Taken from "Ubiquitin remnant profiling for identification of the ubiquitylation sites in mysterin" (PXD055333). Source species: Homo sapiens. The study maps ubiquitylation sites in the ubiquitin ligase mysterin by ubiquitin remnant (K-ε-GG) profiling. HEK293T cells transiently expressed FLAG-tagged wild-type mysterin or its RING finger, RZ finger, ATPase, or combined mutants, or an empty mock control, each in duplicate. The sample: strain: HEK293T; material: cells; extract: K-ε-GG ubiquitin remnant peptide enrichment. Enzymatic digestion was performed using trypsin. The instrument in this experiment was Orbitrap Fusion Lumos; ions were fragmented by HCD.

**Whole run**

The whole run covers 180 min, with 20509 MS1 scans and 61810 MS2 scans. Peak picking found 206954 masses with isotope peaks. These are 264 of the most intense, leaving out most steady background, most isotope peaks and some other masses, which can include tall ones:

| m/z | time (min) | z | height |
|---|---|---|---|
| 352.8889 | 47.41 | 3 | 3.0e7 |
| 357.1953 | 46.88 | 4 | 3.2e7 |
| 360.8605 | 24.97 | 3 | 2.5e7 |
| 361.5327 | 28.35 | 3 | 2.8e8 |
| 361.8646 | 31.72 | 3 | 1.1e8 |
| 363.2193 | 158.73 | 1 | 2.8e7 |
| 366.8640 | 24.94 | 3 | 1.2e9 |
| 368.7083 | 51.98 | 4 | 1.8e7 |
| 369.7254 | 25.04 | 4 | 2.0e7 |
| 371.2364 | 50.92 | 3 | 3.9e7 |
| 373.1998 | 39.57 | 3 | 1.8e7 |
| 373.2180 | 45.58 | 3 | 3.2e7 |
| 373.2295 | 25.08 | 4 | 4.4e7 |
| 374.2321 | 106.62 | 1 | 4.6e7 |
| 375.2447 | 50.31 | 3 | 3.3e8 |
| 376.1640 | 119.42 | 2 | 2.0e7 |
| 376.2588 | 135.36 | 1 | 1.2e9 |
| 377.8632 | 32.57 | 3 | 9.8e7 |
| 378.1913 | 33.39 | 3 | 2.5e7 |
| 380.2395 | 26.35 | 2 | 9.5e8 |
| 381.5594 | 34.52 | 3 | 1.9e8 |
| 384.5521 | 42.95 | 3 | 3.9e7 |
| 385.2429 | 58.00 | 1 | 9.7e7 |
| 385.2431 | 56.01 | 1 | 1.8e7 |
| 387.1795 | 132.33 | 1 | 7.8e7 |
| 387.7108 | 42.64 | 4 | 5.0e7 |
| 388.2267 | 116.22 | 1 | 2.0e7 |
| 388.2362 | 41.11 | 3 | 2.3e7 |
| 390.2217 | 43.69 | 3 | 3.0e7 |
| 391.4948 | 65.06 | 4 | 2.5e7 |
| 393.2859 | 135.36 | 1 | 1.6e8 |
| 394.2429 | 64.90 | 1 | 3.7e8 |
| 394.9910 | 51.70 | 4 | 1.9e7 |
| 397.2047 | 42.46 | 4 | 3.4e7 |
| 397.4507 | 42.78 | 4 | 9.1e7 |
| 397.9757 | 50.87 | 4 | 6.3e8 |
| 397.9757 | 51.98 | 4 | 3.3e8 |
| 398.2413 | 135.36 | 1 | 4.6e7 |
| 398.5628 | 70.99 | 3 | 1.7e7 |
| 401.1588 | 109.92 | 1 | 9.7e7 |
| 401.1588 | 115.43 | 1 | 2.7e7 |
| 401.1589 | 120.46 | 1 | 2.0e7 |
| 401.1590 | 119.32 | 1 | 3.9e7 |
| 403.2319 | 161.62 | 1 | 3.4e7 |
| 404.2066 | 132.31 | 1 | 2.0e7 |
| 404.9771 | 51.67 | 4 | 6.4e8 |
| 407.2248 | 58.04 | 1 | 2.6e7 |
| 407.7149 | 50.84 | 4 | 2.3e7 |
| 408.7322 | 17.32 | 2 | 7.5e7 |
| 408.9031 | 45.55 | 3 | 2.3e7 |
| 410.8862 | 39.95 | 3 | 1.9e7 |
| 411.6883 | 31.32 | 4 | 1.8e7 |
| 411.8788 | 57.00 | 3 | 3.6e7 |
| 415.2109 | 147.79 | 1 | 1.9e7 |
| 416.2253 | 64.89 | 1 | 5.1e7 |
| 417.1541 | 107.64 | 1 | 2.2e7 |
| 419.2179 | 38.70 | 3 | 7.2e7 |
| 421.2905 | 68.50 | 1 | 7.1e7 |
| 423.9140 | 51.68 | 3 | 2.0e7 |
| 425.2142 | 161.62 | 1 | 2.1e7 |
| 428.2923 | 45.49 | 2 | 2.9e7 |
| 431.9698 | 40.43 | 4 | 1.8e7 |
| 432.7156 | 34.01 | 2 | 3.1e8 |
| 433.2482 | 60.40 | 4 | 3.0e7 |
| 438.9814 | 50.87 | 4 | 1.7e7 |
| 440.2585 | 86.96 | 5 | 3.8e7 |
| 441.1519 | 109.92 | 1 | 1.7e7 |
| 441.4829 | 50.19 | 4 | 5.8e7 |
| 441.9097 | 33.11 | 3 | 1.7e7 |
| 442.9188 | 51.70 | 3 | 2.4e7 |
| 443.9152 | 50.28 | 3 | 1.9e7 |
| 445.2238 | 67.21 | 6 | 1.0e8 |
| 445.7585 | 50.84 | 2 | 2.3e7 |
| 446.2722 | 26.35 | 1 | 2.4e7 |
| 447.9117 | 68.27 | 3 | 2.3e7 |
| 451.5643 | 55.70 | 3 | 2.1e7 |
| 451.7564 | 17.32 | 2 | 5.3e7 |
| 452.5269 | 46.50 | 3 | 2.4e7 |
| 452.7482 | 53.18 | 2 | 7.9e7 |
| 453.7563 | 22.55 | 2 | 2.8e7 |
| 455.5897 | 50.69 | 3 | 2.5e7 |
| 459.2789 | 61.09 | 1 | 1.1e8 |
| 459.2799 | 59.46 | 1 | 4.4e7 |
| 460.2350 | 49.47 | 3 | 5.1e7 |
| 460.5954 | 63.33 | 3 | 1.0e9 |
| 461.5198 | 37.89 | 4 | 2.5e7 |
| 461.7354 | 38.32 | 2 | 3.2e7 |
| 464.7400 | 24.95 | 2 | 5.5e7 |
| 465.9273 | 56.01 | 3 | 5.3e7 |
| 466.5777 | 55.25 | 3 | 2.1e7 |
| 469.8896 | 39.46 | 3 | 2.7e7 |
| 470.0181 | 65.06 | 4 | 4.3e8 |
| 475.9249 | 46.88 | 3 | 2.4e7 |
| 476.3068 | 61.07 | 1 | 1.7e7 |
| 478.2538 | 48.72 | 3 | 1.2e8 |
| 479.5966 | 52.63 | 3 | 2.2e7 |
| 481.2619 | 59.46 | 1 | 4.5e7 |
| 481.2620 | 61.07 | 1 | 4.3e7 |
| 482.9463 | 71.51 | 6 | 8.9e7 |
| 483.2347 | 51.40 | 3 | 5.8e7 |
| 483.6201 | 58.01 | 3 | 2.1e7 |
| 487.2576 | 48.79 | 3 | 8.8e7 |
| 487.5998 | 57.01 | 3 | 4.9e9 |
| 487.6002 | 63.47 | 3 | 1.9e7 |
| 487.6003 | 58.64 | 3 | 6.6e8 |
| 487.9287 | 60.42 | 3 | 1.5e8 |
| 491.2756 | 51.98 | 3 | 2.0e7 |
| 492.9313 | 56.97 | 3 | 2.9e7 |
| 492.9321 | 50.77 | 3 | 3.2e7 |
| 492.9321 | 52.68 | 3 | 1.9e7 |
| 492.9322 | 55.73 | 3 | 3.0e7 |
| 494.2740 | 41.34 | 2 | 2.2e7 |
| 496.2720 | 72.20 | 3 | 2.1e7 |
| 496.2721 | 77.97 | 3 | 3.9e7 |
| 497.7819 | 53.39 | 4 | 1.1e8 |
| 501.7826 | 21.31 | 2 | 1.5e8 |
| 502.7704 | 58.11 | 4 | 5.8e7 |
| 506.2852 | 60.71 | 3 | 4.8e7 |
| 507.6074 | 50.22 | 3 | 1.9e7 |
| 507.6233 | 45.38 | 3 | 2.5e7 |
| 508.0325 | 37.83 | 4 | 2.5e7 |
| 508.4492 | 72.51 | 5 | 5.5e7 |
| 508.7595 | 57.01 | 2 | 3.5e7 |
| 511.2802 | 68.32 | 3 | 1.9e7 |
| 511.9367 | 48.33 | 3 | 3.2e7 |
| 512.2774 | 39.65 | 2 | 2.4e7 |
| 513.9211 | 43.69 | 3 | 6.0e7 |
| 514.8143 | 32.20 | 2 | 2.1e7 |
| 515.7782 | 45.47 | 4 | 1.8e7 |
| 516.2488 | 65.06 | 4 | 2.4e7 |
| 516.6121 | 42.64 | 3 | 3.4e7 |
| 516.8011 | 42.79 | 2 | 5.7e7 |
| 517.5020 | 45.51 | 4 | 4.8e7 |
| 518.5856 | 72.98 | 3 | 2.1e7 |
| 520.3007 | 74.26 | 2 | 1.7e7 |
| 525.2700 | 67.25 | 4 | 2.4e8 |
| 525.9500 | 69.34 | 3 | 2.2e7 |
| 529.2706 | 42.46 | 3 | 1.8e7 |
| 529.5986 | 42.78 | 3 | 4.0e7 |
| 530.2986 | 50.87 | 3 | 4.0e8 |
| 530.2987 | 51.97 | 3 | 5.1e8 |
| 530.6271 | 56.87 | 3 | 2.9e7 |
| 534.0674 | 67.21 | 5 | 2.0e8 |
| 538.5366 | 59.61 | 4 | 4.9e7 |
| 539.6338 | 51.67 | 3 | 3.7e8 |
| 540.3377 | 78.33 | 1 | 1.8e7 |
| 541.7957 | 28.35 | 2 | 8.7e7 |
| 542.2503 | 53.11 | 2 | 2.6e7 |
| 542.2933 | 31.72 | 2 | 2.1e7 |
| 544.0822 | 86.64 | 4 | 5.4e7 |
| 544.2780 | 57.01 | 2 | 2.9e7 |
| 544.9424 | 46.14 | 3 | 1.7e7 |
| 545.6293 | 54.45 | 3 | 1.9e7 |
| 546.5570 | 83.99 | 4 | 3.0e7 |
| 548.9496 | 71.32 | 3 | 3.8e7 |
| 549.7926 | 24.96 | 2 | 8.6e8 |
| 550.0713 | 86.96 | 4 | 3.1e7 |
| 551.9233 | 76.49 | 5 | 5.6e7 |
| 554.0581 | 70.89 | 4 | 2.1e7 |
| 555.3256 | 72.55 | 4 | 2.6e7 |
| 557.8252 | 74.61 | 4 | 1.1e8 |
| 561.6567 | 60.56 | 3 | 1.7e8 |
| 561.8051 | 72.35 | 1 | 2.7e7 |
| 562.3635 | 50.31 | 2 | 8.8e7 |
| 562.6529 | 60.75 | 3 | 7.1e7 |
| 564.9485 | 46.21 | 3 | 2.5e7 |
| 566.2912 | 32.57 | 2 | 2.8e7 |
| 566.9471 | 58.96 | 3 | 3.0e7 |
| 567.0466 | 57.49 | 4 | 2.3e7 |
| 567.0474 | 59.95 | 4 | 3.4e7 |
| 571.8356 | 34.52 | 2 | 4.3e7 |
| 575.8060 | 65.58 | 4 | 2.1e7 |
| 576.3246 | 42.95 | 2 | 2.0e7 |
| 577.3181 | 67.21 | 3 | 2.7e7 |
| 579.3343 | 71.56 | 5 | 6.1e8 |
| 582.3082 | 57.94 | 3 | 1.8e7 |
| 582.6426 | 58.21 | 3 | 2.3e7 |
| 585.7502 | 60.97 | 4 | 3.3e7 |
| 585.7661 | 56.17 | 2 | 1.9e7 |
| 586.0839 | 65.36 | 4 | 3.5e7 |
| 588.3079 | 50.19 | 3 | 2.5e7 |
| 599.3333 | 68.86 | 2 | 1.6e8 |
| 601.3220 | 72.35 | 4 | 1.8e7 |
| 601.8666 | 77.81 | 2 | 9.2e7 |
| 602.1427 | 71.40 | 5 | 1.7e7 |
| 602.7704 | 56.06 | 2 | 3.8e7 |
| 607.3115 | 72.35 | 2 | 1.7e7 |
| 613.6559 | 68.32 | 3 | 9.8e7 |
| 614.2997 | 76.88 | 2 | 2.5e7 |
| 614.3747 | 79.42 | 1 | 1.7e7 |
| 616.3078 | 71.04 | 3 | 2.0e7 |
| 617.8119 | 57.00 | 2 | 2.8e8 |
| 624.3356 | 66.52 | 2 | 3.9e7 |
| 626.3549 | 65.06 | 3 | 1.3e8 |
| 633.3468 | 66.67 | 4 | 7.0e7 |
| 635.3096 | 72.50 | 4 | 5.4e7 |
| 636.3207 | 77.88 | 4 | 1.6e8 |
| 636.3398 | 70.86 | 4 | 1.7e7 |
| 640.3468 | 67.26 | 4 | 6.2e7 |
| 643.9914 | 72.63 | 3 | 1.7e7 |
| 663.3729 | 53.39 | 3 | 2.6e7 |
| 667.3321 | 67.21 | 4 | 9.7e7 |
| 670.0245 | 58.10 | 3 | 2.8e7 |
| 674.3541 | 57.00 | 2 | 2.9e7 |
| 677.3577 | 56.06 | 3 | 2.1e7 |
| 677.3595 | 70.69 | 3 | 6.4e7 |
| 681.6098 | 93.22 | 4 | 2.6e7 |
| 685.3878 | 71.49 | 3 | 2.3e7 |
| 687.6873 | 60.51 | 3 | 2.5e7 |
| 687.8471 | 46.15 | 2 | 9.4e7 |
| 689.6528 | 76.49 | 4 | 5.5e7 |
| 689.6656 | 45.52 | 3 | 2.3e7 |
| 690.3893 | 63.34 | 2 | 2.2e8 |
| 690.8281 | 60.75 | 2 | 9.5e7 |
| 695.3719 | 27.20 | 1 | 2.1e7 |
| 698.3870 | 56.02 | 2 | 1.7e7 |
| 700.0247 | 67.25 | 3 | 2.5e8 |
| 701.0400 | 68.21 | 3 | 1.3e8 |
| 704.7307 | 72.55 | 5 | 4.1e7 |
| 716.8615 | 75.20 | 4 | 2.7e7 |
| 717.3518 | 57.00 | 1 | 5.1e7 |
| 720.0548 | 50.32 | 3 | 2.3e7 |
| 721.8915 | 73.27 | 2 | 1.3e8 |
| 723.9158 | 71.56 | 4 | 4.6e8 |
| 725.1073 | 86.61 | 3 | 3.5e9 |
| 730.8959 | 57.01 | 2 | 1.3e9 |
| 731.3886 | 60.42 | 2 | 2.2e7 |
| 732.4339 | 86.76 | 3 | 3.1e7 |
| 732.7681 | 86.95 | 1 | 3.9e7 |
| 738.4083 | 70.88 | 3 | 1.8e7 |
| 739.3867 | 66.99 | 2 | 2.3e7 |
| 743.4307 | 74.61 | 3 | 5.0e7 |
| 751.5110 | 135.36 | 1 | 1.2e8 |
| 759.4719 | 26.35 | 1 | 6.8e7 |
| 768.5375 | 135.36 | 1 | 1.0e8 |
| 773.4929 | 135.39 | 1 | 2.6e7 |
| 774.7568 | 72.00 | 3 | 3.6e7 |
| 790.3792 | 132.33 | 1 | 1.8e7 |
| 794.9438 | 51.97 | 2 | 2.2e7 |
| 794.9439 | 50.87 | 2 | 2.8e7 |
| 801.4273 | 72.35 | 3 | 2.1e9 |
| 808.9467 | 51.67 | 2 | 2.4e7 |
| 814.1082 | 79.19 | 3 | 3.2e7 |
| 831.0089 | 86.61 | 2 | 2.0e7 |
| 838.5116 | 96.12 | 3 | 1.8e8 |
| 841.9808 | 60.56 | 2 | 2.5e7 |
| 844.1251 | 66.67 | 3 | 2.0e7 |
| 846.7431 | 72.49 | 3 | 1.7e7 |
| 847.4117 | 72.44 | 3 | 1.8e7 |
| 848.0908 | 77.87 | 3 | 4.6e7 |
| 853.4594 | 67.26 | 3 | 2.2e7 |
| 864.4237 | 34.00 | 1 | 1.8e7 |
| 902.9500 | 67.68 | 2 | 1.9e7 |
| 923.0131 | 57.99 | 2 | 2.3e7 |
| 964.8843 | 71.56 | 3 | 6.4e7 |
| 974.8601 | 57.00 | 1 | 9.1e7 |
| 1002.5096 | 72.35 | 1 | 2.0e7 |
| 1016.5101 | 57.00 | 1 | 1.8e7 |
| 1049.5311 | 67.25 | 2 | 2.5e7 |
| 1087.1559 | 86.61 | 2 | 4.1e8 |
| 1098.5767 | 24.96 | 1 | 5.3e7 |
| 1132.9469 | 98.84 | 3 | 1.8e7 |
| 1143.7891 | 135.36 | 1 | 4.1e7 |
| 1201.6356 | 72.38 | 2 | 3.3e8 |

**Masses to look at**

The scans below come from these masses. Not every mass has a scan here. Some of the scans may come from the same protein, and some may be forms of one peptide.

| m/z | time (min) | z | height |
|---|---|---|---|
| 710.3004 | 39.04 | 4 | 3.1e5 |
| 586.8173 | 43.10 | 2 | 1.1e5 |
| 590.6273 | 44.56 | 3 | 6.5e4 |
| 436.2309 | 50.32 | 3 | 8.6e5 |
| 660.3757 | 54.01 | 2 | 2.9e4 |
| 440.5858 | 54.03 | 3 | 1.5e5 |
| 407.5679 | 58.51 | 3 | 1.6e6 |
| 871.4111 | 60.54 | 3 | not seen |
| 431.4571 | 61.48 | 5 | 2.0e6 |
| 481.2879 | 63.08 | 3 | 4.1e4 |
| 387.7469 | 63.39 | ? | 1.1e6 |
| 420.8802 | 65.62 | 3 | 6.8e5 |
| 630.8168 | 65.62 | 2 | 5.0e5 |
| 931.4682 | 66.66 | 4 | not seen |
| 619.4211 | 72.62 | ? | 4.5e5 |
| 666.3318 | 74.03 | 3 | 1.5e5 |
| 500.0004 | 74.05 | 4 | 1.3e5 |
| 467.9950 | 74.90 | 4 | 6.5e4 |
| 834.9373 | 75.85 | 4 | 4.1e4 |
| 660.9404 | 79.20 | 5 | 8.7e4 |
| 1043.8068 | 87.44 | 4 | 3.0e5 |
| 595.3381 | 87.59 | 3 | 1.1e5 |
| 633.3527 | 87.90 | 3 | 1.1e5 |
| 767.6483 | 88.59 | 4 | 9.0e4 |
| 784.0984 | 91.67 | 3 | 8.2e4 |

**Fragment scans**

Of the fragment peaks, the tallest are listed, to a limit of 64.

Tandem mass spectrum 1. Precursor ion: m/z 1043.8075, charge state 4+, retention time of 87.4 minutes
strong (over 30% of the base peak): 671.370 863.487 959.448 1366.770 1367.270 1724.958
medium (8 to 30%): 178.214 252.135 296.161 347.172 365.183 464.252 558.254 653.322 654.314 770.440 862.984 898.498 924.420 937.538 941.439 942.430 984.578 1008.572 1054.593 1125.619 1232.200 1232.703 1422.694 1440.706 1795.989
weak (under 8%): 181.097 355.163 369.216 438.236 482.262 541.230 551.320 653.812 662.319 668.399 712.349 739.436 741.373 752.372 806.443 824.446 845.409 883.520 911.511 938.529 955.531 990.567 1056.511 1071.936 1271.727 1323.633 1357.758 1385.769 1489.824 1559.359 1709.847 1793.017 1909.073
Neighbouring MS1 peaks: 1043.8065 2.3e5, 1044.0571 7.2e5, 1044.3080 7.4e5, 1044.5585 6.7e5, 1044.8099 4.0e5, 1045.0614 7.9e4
Ions assigned: 671.370 -> y6; 770.440 -> y7 +V; 883.520 -> y8 +L; 984.578 -> y9 +T; 1271.727 -> y12 +STV; 1385.769 -> y13 +N; 1724.958 -> y15 +PK(gg); 862.984 -> y15(2+); 1795.989 -> y16 +A; 898.498 -> y16(2+); 1909.073 -> y17 +I; 1232.200 -> y23(2+); 1366.770 -> y26(2+) +PTA; 911.511 -> y26(3+); 1071.936 -> y31(3+); 558.254 -> b5; 845.409 -> b8 +ISS; 959.448 -> b9 +N; 1056.511 -> b10 +P; 1440.706 -> b14; 1709.847 -> b17 +PTA; 1357.758 -> y26-H2O(2+); 541.230 -> b5-NH3; 653.322 -> b6-H2O; 654.314 -> b6-NH3; 941.439 -> b9-H2O; 942.430 -> b9-NH3; 1323.633 -> b13-H2O; 1422.694 -> b14-H2O; 296.161 -> internal PPT; 355.163 -> internal PEQ; 369.216 -> internal VPTA; 438.236 -> internal PTAPA; 482.262 -> internal PPTSV; 551.320 -> internal PTAPAL; 863.487 -> y15(2+) iso1; 1232.703 -> y23(2+) iso1; 1367.270 -> y26(2+) iso1
Peptide matches:
  QETAQISSNPPTSVPTAPALSSVIAPK(gg)NSTVTLVPEQIGK: fairly confident, 90%
Source protein: TOM1-like protein 1 (TOM1L1, O75674)

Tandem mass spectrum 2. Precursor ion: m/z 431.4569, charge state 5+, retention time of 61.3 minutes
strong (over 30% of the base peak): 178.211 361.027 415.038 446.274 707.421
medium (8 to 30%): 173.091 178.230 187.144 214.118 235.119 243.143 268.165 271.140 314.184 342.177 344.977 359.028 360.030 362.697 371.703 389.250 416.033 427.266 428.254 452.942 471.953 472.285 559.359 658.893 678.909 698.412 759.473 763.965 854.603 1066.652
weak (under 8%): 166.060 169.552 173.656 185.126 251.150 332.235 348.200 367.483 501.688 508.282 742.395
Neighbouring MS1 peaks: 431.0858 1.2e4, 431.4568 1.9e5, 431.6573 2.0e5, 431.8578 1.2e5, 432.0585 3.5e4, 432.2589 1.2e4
Ions assigned: no ion series assigned
Peptide matches: none found

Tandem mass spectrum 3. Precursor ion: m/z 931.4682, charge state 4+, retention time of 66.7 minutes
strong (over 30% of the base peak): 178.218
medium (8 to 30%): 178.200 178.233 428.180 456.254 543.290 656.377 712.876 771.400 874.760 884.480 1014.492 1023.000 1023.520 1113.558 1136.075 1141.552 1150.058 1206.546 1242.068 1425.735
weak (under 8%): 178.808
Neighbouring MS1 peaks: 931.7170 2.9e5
Ions assigned: 456.254 -> y4; 543.290 -> y5 +S; 656.377 -> y6 +L; 771.400 -> y7 +D; 884.480 -> y8 +L; 712.876 -> y13(2+); 1150.058 -> b20(2+); 1141.552 -> b20-NH3(2+); 428.180 -> internal PSQD
Peptide matches:
  ILEQNK(gg)NQKEATNTTSEPSAPSQDLLDLSPSPR: doubtful, 30%
  ILEQNKNQK(gg)EATNTTSEPSAPSQDLLDLSPSPR: doubtful, 30%
  anything else: tentative, 40%
Source protein: TOM1-like protein 1 (TOM1L1, O75674), if the peptide is right

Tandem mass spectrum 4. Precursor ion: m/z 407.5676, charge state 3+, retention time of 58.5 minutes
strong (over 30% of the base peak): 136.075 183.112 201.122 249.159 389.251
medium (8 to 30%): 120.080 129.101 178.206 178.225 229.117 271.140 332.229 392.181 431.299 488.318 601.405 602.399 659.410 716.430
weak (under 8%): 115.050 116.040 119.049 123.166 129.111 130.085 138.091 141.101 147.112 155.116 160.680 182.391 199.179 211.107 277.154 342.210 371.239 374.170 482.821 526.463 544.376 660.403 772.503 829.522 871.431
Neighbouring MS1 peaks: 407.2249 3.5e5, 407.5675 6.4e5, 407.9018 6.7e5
Ions assigned: 147.112 -> y1 +K; 389.251 -> y2 +K(gg); 488.318 -> y3 +V; 601.405 -> y4 +L; 716.430 -> y5 +D; 829.522 -> y6 +L; 229.117 -> b2 +EV; 392.181 -> b3 +Y; 129.101 -> y1-H2O; 130.085 -> y1-NH3; 371.239 -> y2-H2O; 211.107 -> b2-H2O; 374.170 -> b3-H2O; 201.122 -> a2; 249.159 -> internal YL-CO; 277.154 -> internal YL; 136.075 -> immonium Y
Peptide matches:
  EVYLDLVK(gg)K: confident, 99%
Source protein: TOM1-like protein 1 (TOM1L1, O75674)

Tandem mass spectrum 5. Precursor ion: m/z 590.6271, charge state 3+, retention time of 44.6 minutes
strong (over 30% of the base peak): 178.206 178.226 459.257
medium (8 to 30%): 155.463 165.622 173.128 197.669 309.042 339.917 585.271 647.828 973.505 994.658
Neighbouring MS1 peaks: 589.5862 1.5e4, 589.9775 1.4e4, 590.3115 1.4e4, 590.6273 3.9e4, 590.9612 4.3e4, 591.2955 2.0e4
Ions assigned: 459.257 -> y5; 973.505 -> y9; 647.828 -> y12(2+) +SSF
Peptide matches:
  SSTTVSSFANSK(gg)PGSAK: tentative, 60%
  anything else: tentative, 40%
Source protein: Cullin-4B (CUL4B, Q13620), if the peptide is right

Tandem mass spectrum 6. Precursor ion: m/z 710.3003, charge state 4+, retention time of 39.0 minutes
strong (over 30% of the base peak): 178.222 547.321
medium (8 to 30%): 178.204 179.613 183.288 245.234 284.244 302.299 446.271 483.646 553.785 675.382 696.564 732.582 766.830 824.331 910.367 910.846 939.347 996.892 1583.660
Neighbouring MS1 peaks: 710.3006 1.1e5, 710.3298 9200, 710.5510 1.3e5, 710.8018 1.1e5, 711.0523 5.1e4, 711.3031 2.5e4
Ions assigned: 446.271 -> y3 +GK(gg)K; 547.321 -> y4 +T; 675.382 -> y6 +GA; 766.830 -> b13(2+); 824.331 -> b14(2+) +D; 910.367 -> b16(2+) +GD
Peptide matches:
  SALEDKERDEDDEDGDGDGDGATGK(gg)K: tentative, 55%
  SALEDKERDEDDEDGDGDGDGATGKK(gg): doubtful, 5%
  anything else: tentative, 40%
Source protein: Methionine aminopeptidase 2 (METAP2, P50579), if the peptide is right

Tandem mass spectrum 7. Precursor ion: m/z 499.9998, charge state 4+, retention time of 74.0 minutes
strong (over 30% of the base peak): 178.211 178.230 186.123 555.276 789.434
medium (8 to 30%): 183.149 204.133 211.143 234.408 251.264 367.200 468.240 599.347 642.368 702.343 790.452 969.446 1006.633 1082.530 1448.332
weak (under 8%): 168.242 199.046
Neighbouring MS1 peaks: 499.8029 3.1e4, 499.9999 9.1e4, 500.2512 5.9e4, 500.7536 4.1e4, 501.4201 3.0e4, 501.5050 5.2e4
Ions assigned: 204.133 -> y2 +GK; 367.200 -> y3 +Y; 468.240 -> y4 +T; 555.276 -> y5 +S; 702.343 -> y6 +F; 186.123 -> a2
Peptide matches:
  NVTK(gg)DHIMEIFSTYGK: fairly confident, 90%
Source protein: RNA-binding protein with serine-rich domain 1 (RNPS1, Q15287)

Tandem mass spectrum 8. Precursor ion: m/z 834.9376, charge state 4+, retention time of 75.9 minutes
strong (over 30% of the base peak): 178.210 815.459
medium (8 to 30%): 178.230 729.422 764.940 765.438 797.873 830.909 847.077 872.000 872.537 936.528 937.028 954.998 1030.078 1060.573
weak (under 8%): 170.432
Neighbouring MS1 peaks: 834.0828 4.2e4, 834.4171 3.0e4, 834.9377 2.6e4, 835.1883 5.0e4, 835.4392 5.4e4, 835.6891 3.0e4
Ions assigned: 729.422 -> y13(2+); 764.940 -> y14(2+) +A; 815.459 -> y15(2+) +T; 872.000 -> y16(2+) +I; 936.528 -> y17(2+) +E; 797.873 -> b14(2+); 765.438 -> y14(2+) iso1; 937.028 -> y17(2+) iso1
Peptide matches:
  ALK(gg)HMDGGQIDGQEITATAVLAPWPRPPPR: tentative, 60%
  anything else: tentative, 40%
Source protein: RNA-binding protein with serine-rich domain 1 (RNPS1, Q15287), if the peptide is right

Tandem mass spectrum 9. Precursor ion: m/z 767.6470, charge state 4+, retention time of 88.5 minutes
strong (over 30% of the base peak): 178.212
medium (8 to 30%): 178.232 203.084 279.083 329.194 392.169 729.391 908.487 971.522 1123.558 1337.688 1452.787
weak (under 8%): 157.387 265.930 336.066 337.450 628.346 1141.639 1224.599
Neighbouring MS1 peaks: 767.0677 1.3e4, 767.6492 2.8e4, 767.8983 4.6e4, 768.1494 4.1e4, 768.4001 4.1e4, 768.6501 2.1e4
Ions assigned: 329.194 -> y3 +PGR; 628.346 -> y6 +DAI; 729.391 -> y7 +T; 971.522 -> y8 +K(gg); 1141.639 -> y10 +GL; 279.083 -> b2 +MM(ox); 392.169 -> b3 +I
Peptide matches:
  MM(ox)ITSQDVLHSWAVPTLGLK(gg)TDAIPGR: tentative, 45%
  M(ox)MITSQDVLHSWAVPTLGLK(gg)TDAIPGR: tentative, 45%
Source protein: Cytochrome c oxidase subunit 2 (MT-CO2, P00403)

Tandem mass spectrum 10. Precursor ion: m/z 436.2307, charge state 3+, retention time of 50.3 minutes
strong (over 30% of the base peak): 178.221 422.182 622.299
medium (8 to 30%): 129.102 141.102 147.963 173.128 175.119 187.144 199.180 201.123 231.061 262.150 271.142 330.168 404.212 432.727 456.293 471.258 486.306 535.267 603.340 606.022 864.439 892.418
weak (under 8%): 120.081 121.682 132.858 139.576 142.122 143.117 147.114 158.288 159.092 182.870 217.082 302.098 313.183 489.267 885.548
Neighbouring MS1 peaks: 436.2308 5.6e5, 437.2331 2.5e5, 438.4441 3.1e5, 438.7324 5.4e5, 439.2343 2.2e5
Ions assigned: 175.119 -> y1 +R; 262.150 -> y2 +S; 422.182 -> y3 +C(cam); 535.267 -> y4 +L; 622.299 -> y5 +S; 864.439 -> y6 +K(gg); 432.727 -> y6(2+); 489.267 -> y7(2+) +L; 330.168 -> b3 +LTD; 187.144 -> a2; 173.128 -> internal SL-CO; 201.123 -> internal SL; 217.082 -> internal TD; 471.258 -> internal DLK(gg)
Peptide matches:
  LTDLK(gg)SLC(cam)SR: confident, 99%
Source protein: Ribosomal oxygenase 2 (RIOX2, Q8IUF8)

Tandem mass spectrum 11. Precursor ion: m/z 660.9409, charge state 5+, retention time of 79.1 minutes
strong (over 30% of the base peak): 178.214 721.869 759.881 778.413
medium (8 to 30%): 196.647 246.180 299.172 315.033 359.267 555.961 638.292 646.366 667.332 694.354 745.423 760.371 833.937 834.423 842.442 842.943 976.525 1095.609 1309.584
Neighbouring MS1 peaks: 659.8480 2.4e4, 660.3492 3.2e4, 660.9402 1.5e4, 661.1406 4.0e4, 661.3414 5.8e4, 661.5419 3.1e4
Ions assigned: 246.180 -> y2 +VK; 359.267 -> y3 +I; 721.869 -> y13(2+); 778.413 -> y14(2+) +L; 842.442 -> y15(2+) +Q; 638.292 -> b7; 759.881 -> b14(2+); 833.937 -> y15-NH3(2+); 299.172 -> internal AVQ; 842.943 -> y15(2+) iso1
Peptide matches:
  DGGTGHIPLK(gg)EMPAVQLDTQHMGTDVVIVK: tentative, 60%
  anything else: tentative, 40%
Source protein: SPRY domain-containing protein 7 (SPRYD7, Q5W111), if the peptide is right

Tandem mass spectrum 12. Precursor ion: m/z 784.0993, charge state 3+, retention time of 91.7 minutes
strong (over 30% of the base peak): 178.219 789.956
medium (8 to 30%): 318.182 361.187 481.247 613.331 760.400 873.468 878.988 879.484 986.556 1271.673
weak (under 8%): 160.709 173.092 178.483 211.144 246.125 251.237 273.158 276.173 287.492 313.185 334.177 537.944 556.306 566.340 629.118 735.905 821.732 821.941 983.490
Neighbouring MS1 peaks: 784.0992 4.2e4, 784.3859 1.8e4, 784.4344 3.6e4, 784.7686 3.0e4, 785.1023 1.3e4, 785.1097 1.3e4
Ions assigned: 173.092 -> y2 +GP; 1271.673 -> y13; 878.988 -> y17(2+); 318.182 -> b3 +FGL; 481.247 -> b4 +Y; 821.941 -> y16-NH3(2+); 879.484 -> y17(2+) iso1
Peptide matches:
  FGLYLPLFKPSVSTSK(gg)AIGGGP: tentative, 55%
  FGLYLPLFK(gg)PSVSTSKAIGGGP: doubtful, 5%
  anything else: tentative, 40%
Source protein: Electrogenic aspartate/glutamate antiporter SLC25A13, mitochondrial (SLC25A13, Q9UJS0), if the peptide is right

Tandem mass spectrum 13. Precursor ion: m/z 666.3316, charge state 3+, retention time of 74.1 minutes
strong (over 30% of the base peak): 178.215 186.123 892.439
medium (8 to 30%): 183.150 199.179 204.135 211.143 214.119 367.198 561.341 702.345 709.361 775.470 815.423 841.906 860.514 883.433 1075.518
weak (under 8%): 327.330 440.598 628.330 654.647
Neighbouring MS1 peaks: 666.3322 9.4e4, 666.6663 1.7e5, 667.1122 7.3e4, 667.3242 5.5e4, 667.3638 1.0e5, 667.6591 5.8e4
Same neutral mass as scan 7, at another charge and at about the same time. The peaks in common include scan 7's y2, y3 and y6.
Ions assigned: 204.135 -> y2 +GK; 367.198 -> y3 +Y; 702.345 -> y6 +FST; 815.423 -> y7 +I; 1075.518 -> y9 +ME; 841.906 -> y13(2+); 892.439 -> y14(2+) +T; 214.119 -> b2 +NV; 883.433 -> y14-H2O(2+); 186.123 -> a2
Peptide matches:
  NVTK(gg)DHIMEIFSTYGK: fairly confident, 90%
Source protein: RNA-binding protein with serine-rich domain 1 (RNPS1, Q15287)

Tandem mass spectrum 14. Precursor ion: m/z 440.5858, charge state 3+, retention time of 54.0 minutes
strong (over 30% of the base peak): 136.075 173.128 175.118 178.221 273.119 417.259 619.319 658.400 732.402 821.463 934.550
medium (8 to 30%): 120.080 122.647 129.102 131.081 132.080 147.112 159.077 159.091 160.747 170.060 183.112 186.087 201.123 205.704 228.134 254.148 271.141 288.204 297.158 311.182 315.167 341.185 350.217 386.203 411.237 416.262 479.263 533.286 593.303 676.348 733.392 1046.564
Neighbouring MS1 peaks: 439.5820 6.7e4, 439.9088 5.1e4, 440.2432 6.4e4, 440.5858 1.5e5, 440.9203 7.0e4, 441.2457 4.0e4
Ions assigned: 175.118 -> y1 +R; 288.204 -> y2 +L; 416.262 -> y3 +Q; 658.400 -> y4 +K(gg); 821.463 -> y5 +Y; 411.237 -> y5(2+); 934.550 -> y6 +L; 201.123 -> b2 +IS; 386.203 -> b4 +AN; 183.112 -> b2-H2O; 254.148 -> b3-H2O; 173.128 -> a2; 273.119 -> internal SAN; 136.075 -> immonium Y
Peptide matches:
  ISANLYK(gg)QLR: confident, 99%
Source protein: Cullin-4B (CUL4B, Q13620)

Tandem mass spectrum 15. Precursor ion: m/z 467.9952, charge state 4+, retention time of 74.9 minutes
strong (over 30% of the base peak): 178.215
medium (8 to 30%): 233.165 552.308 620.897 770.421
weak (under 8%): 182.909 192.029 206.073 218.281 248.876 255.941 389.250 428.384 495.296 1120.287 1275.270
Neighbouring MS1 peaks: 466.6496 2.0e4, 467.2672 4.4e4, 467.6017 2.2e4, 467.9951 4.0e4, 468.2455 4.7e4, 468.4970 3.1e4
Ions assigned: 389.250 -> y2 +K(gg)K; 552.308 -> y3 +Y; 770.421 -> y5 +AF; 233.165 -> a2
Peptide matches:
  FIYGKDVFEAFYK(gg)K: tentative, 55%
  anything else: tentative, 45%
Source protein: Cullin-4B (CUL4B, Q13620), if the peptide is right

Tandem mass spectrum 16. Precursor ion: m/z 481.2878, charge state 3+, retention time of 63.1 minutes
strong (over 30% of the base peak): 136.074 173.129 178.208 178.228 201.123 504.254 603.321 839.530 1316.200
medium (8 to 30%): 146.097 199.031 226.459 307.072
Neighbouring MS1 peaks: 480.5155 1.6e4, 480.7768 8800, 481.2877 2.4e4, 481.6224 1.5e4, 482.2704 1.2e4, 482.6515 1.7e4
Ions assigned: 504.254 -> y5; 603.321 -> y6 +V; 201.123 -> b2 +SL; 839.530 -> b7; 173.129 -> a2
Peptide matches:
  SLLLK(gg)AVVSGNAR: fairly confident, 90%
Source protein: Nucleolar protein 11 (NOL11, Q9H8H0)

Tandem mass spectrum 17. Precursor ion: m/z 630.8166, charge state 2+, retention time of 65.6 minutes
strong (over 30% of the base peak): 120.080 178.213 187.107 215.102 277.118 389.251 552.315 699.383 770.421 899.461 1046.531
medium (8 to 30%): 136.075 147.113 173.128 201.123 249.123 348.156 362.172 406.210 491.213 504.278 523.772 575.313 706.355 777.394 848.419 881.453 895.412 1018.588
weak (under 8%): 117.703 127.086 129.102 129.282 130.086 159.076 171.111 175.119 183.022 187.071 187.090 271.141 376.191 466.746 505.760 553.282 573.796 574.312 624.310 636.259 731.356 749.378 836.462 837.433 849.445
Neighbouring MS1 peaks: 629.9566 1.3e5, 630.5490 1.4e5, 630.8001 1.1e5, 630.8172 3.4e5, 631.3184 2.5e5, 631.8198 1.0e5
Ions assigned: 147.113 -> y1 +K; 389.251 -> y2 +K(gg); 552.315 -> y3 +Y; 699.383 -> y4 +F; 770.421 -> y5 +A; 899.461 -> y6 +E; 1046.531 -> y7 +F; 523.772 -> y7(2+); 215.102 -> b2 +DV; 362.172 -> b3 +F; 491.213 -> b4 +E; 129.102 -> y1-H2O; 130.086 -> y1-NH3; 881.453 -> y6-H2O; 187.107 -> a2; 249.123 -> internal FE-CO; 277.118 -> internal FE; 348.156 -> internal FEA; 406.210 -> internal YK(gg); 624.310 -> internal AFYK(gg); 120.080 -> immonium F; 136.075 -> immonium Y
Peptide matches:
  DVFEAFYK(gg)K: confident, 98%
Source protein: Cullin-4B (CUL4B, Q13620) (or a close relative)

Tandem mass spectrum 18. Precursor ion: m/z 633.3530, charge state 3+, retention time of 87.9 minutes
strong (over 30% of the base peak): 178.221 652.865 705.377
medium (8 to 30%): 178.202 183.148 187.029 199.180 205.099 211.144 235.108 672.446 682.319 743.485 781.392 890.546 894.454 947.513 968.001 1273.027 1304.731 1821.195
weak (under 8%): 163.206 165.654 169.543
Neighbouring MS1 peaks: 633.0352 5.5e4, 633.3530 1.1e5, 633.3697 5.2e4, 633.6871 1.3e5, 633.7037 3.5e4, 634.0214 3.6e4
Ions assigned: 705.377 -> y7; 947.513 -> y8 +K(gg); 1304.731 -> y11 +PLF; 652.865 -> y11(2+); 205.099 -> b2 +FG
Peptide matches:
  FGLYLPLFK(gg)PSVSTSK: fairly confident, 90%
Source protein: Electrogenic aspartate/glutamate antiporter SLC25A13, mitochondrial (SLC25A13, Q9UJS0)

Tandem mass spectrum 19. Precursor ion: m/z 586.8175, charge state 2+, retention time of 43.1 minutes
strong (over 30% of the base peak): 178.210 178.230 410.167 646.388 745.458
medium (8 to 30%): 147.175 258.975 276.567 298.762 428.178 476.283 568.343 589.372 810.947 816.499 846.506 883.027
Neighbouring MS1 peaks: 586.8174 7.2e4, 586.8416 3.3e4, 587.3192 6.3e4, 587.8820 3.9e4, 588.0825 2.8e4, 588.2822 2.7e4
Ions assigned: 476.283 -> y3 +K(gg)SK; 589.372 -> y4 +L; 646.388 -> y5 +G; 745.458 -> y6 +V; 846.506 -> y7 +T; 428.178 -> b5; 410.167 -> b5-H2O
Peptide matches:
  (pyro)-QGSATVGLK(gg)SK: leaning, 65%
  (pyro)-QGSATVGLKSK(gg): doubtful, 35%
Source protein: Proteasome subunit alpha type-1 (PSMA1, P25786)

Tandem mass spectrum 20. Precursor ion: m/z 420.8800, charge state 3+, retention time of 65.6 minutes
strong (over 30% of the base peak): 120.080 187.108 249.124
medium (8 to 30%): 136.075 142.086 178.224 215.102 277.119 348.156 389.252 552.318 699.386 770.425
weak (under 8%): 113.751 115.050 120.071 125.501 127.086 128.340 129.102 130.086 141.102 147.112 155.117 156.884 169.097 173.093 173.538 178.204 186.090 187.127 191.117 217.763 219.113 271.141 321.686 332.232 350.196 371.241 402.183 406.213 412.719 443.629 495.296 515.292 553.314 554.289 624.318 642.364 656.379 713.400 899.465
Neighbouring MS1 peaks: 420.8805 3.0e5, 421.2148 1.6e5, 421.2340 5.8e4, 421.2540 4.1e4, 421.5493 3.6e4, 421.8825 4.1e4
The same neutral mass as scan 17, at another charge and at about the same time. Shared peaks include that scan's b2, y1, y2, y3, y4, y5 and y6.
Ions assigned: 147.112 -> y1 +K; 389.252 -> y2 +K(gg); 552.318 -> y3 +Y; 699.386 -> y4 +F; 350.196 -> y4(2+); 770.425 -> y5 +A; 899.465 -> y6 +E; 215.102 -> b2 +DV; 129.102 -> y1-H2O; 130.086 -> y1-NH3; 371.241 -> y2-H2O; 187.108 -> a2; 191.117 -> internal AF-CO; 219.113 -> internal AF; 249.124 -> internal FE-CO; 277.119 -> internal FE; 348.156 -> internal FEA; 406.213 -> internal YK(gg); 624.318 -> internal AFYK(gg); 120.080 -> immonium F; 136.075 -> immonium Y
Peptide matches:
  DVFEAFYK(gg)K: confident, 99%
Source protein: Cullin-4B (CUL4B, Q13620) (or a close relative)

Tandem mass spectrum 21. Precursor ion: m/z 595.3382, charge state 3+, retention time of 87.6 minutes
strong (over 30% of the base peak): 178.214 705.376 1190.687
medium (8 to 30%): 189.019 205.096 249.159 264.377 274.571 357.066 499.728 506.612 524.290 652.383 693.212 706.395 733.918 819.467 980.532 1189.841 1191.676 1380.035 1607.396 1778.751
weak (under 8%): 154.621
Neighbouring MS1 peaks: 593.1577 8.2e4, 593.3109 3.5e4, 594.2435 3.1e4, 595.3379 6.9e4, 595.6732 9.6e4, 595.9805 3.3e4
Relative to scan 18, the neutral mass is about 114.04 Da lighter. Recurring here: that scan's b2 and y7. Shifted by that mass: that scan's y11 to 1190.687.
Ions assigned: 705.376 -> y7; 980.532 -> y9 +FK; 1190.687 -> y11 +PL; 652.383 -> y12(2+) +L; 733.918 -> y13(2+) +Y; 205.096 -> b2 +FG
Peptide matches:
  FGLYLPLFKPSVSTSK: fairly confident, 90%
Source protein: Electrogenic aspartate/glutamate antiporter SLC25A13, mitochondrial (SLC25A13, Q9UJS0)

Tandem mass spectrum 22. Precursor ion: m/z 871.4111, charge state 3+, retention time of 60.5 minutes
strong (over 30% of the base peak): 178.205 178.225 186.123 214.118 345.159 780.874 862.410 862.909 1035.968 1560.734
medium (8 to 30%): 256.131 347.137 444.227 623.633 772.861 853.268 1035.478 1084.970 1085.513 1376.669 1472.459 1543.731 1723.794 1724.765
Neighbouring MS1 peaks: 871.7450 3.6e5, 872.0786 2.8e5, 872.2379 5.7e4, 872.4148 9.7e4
Ions assigned: 1376.669 -> y11; 1560.734 -> y13 +PS; 780.874 -> y13(2+); 1723.794 -> y14 +Y; 862.410 -> y14(2+); 1035.478 -> y17(2+) +SC(cam)V; 214.118 -> b2 +NV; 345.159 -> b3 +M; 444.227 -> b4 +V; 1543.731 -> y13-NH3; 186.123 -> a2; 347.137 -> internal VSC(cam); 862.909 -> y14(2+) iso1
Peptide matches:
  NVMVVSC(cam)VYPSSEK(gg)NNSNSLNR: fairly confident, 90%
Source protein: Serine/threonine-protein phosphatase 4 regulatory subunit 2 (PPP4R2, Q9NY27)

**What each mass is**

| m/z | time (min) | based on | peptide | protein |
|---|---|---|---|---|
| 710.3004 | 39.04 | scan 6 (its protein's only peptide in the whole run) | SALEDKERDEDDEDGDGDGDGATGK(gg)K (uncertain) | METAP2, if the peptide is right (rests on one peptide) |
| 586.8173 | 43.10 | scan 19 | (pyro)-QGSATVGLK(gg)SK (site uncertain) | PSMA1 |
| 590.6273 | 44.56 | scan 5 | SSTTVSSFANSK(gg)PGSAK (uncertain) | CUL4B, if the peptide is right |
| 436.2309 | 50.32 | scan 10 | LTDLK(gg)SLC(cam)SR | RIOX2 |
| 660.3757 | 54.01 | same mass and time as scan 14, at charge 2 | ISANLYK(gg)QLR | CUL4B |
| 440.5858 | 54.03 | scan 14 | ISANLYK(gg)QLR | CUL4B |
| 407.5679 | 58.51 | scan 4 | EVYLDLVK(gg)K | TOM1L1 |
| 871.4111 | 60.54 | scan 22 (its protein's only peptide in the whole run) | NVMVVSC(cam)VYPSSEK(gg)NNSNSLNR | PPP4R2 (rests on one peptide) |
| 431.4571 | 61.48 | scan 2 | unknown | - |
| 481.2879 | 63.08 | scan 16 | SLLLK(gg)AVVSGNAR | NOL11 |
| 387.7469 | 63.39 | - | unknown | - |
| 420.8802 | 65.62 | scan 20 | DVFEAFYK(gg)K | CUL4B (or a close relative) |
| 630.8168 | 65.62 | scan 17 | DVFEAFYK(gg)K | CUL4B (or a close relative) |
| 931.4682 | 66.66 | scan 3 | ILEQNK(gg)NQKEATNTTSEPSAPSQDLLDLSPSPR (only a guess) | TOM1L1, if the peptide is right |
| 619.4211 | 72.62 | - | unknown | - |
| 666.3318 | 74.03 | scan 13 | NVTK(gg)DHIMEIFSTYGK | RNPS1 |
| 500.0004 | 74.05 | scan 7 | NVTK(gg)DHIMEIFSTYGK | RNPS1 |
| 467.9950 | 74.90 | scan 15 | FIYGKDVFEAFYK(gg)K (uncertain) | CUL4B, if the peptide is right |
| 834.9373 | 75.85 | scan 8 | ALK(gg)HMDGGQIDGQEITATAVLAPWPRPPPR (uncertain) | RNPS1, if the peptide is right |
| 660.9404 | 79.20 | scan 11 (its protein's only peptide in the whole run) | DGGTGHIPLK(gg)EMPAVQLDTQHMGTDVVIVK (uncertain) | SPRYD7, if the peptide is right (rests on one peptide) |
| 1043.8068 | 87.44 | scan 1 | QETAQISSNPPTSVPTAPALSSVIAPK(gg)NSTVTLVPEQIGK | TOM1L1 |
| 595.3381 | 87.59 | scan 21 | FGLYLPLFKPSVSTSK | SLC25A13 |
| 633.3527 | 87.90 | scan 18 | FGLYLPLFK(gg)PSVSTSK | SLC25A13 |
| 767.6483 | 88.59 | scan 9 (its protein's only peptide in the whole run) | MM(ox)ITSQDVLHSWAVPTLGLK(gg)TDAIPGR (site uncertain) | MT-CO2 (rests on one peptide) |
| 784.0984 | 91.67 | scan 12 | FGLYLPLFKPSVSTSK(gg)AIGGGP (uncertain) | SLC25A13, if the peptide is right |

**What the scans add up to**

- Scans 1 and 4: 2 peptides of TOM1-like protein 1 (TOM1L1, O75674). These scans cover residues 141-149 and 165-204 of its 476 residues. Scan 3 may belong here too.
- Scans 14, 17 and 20: 2 peptides of Cullin-4B (CUL4B, Q13620). These scans cover residues 252-261 and 601-609 of its 913 residues. 1 of the peptides could also come from a close relative. Scans 5 and 15 may belong here too.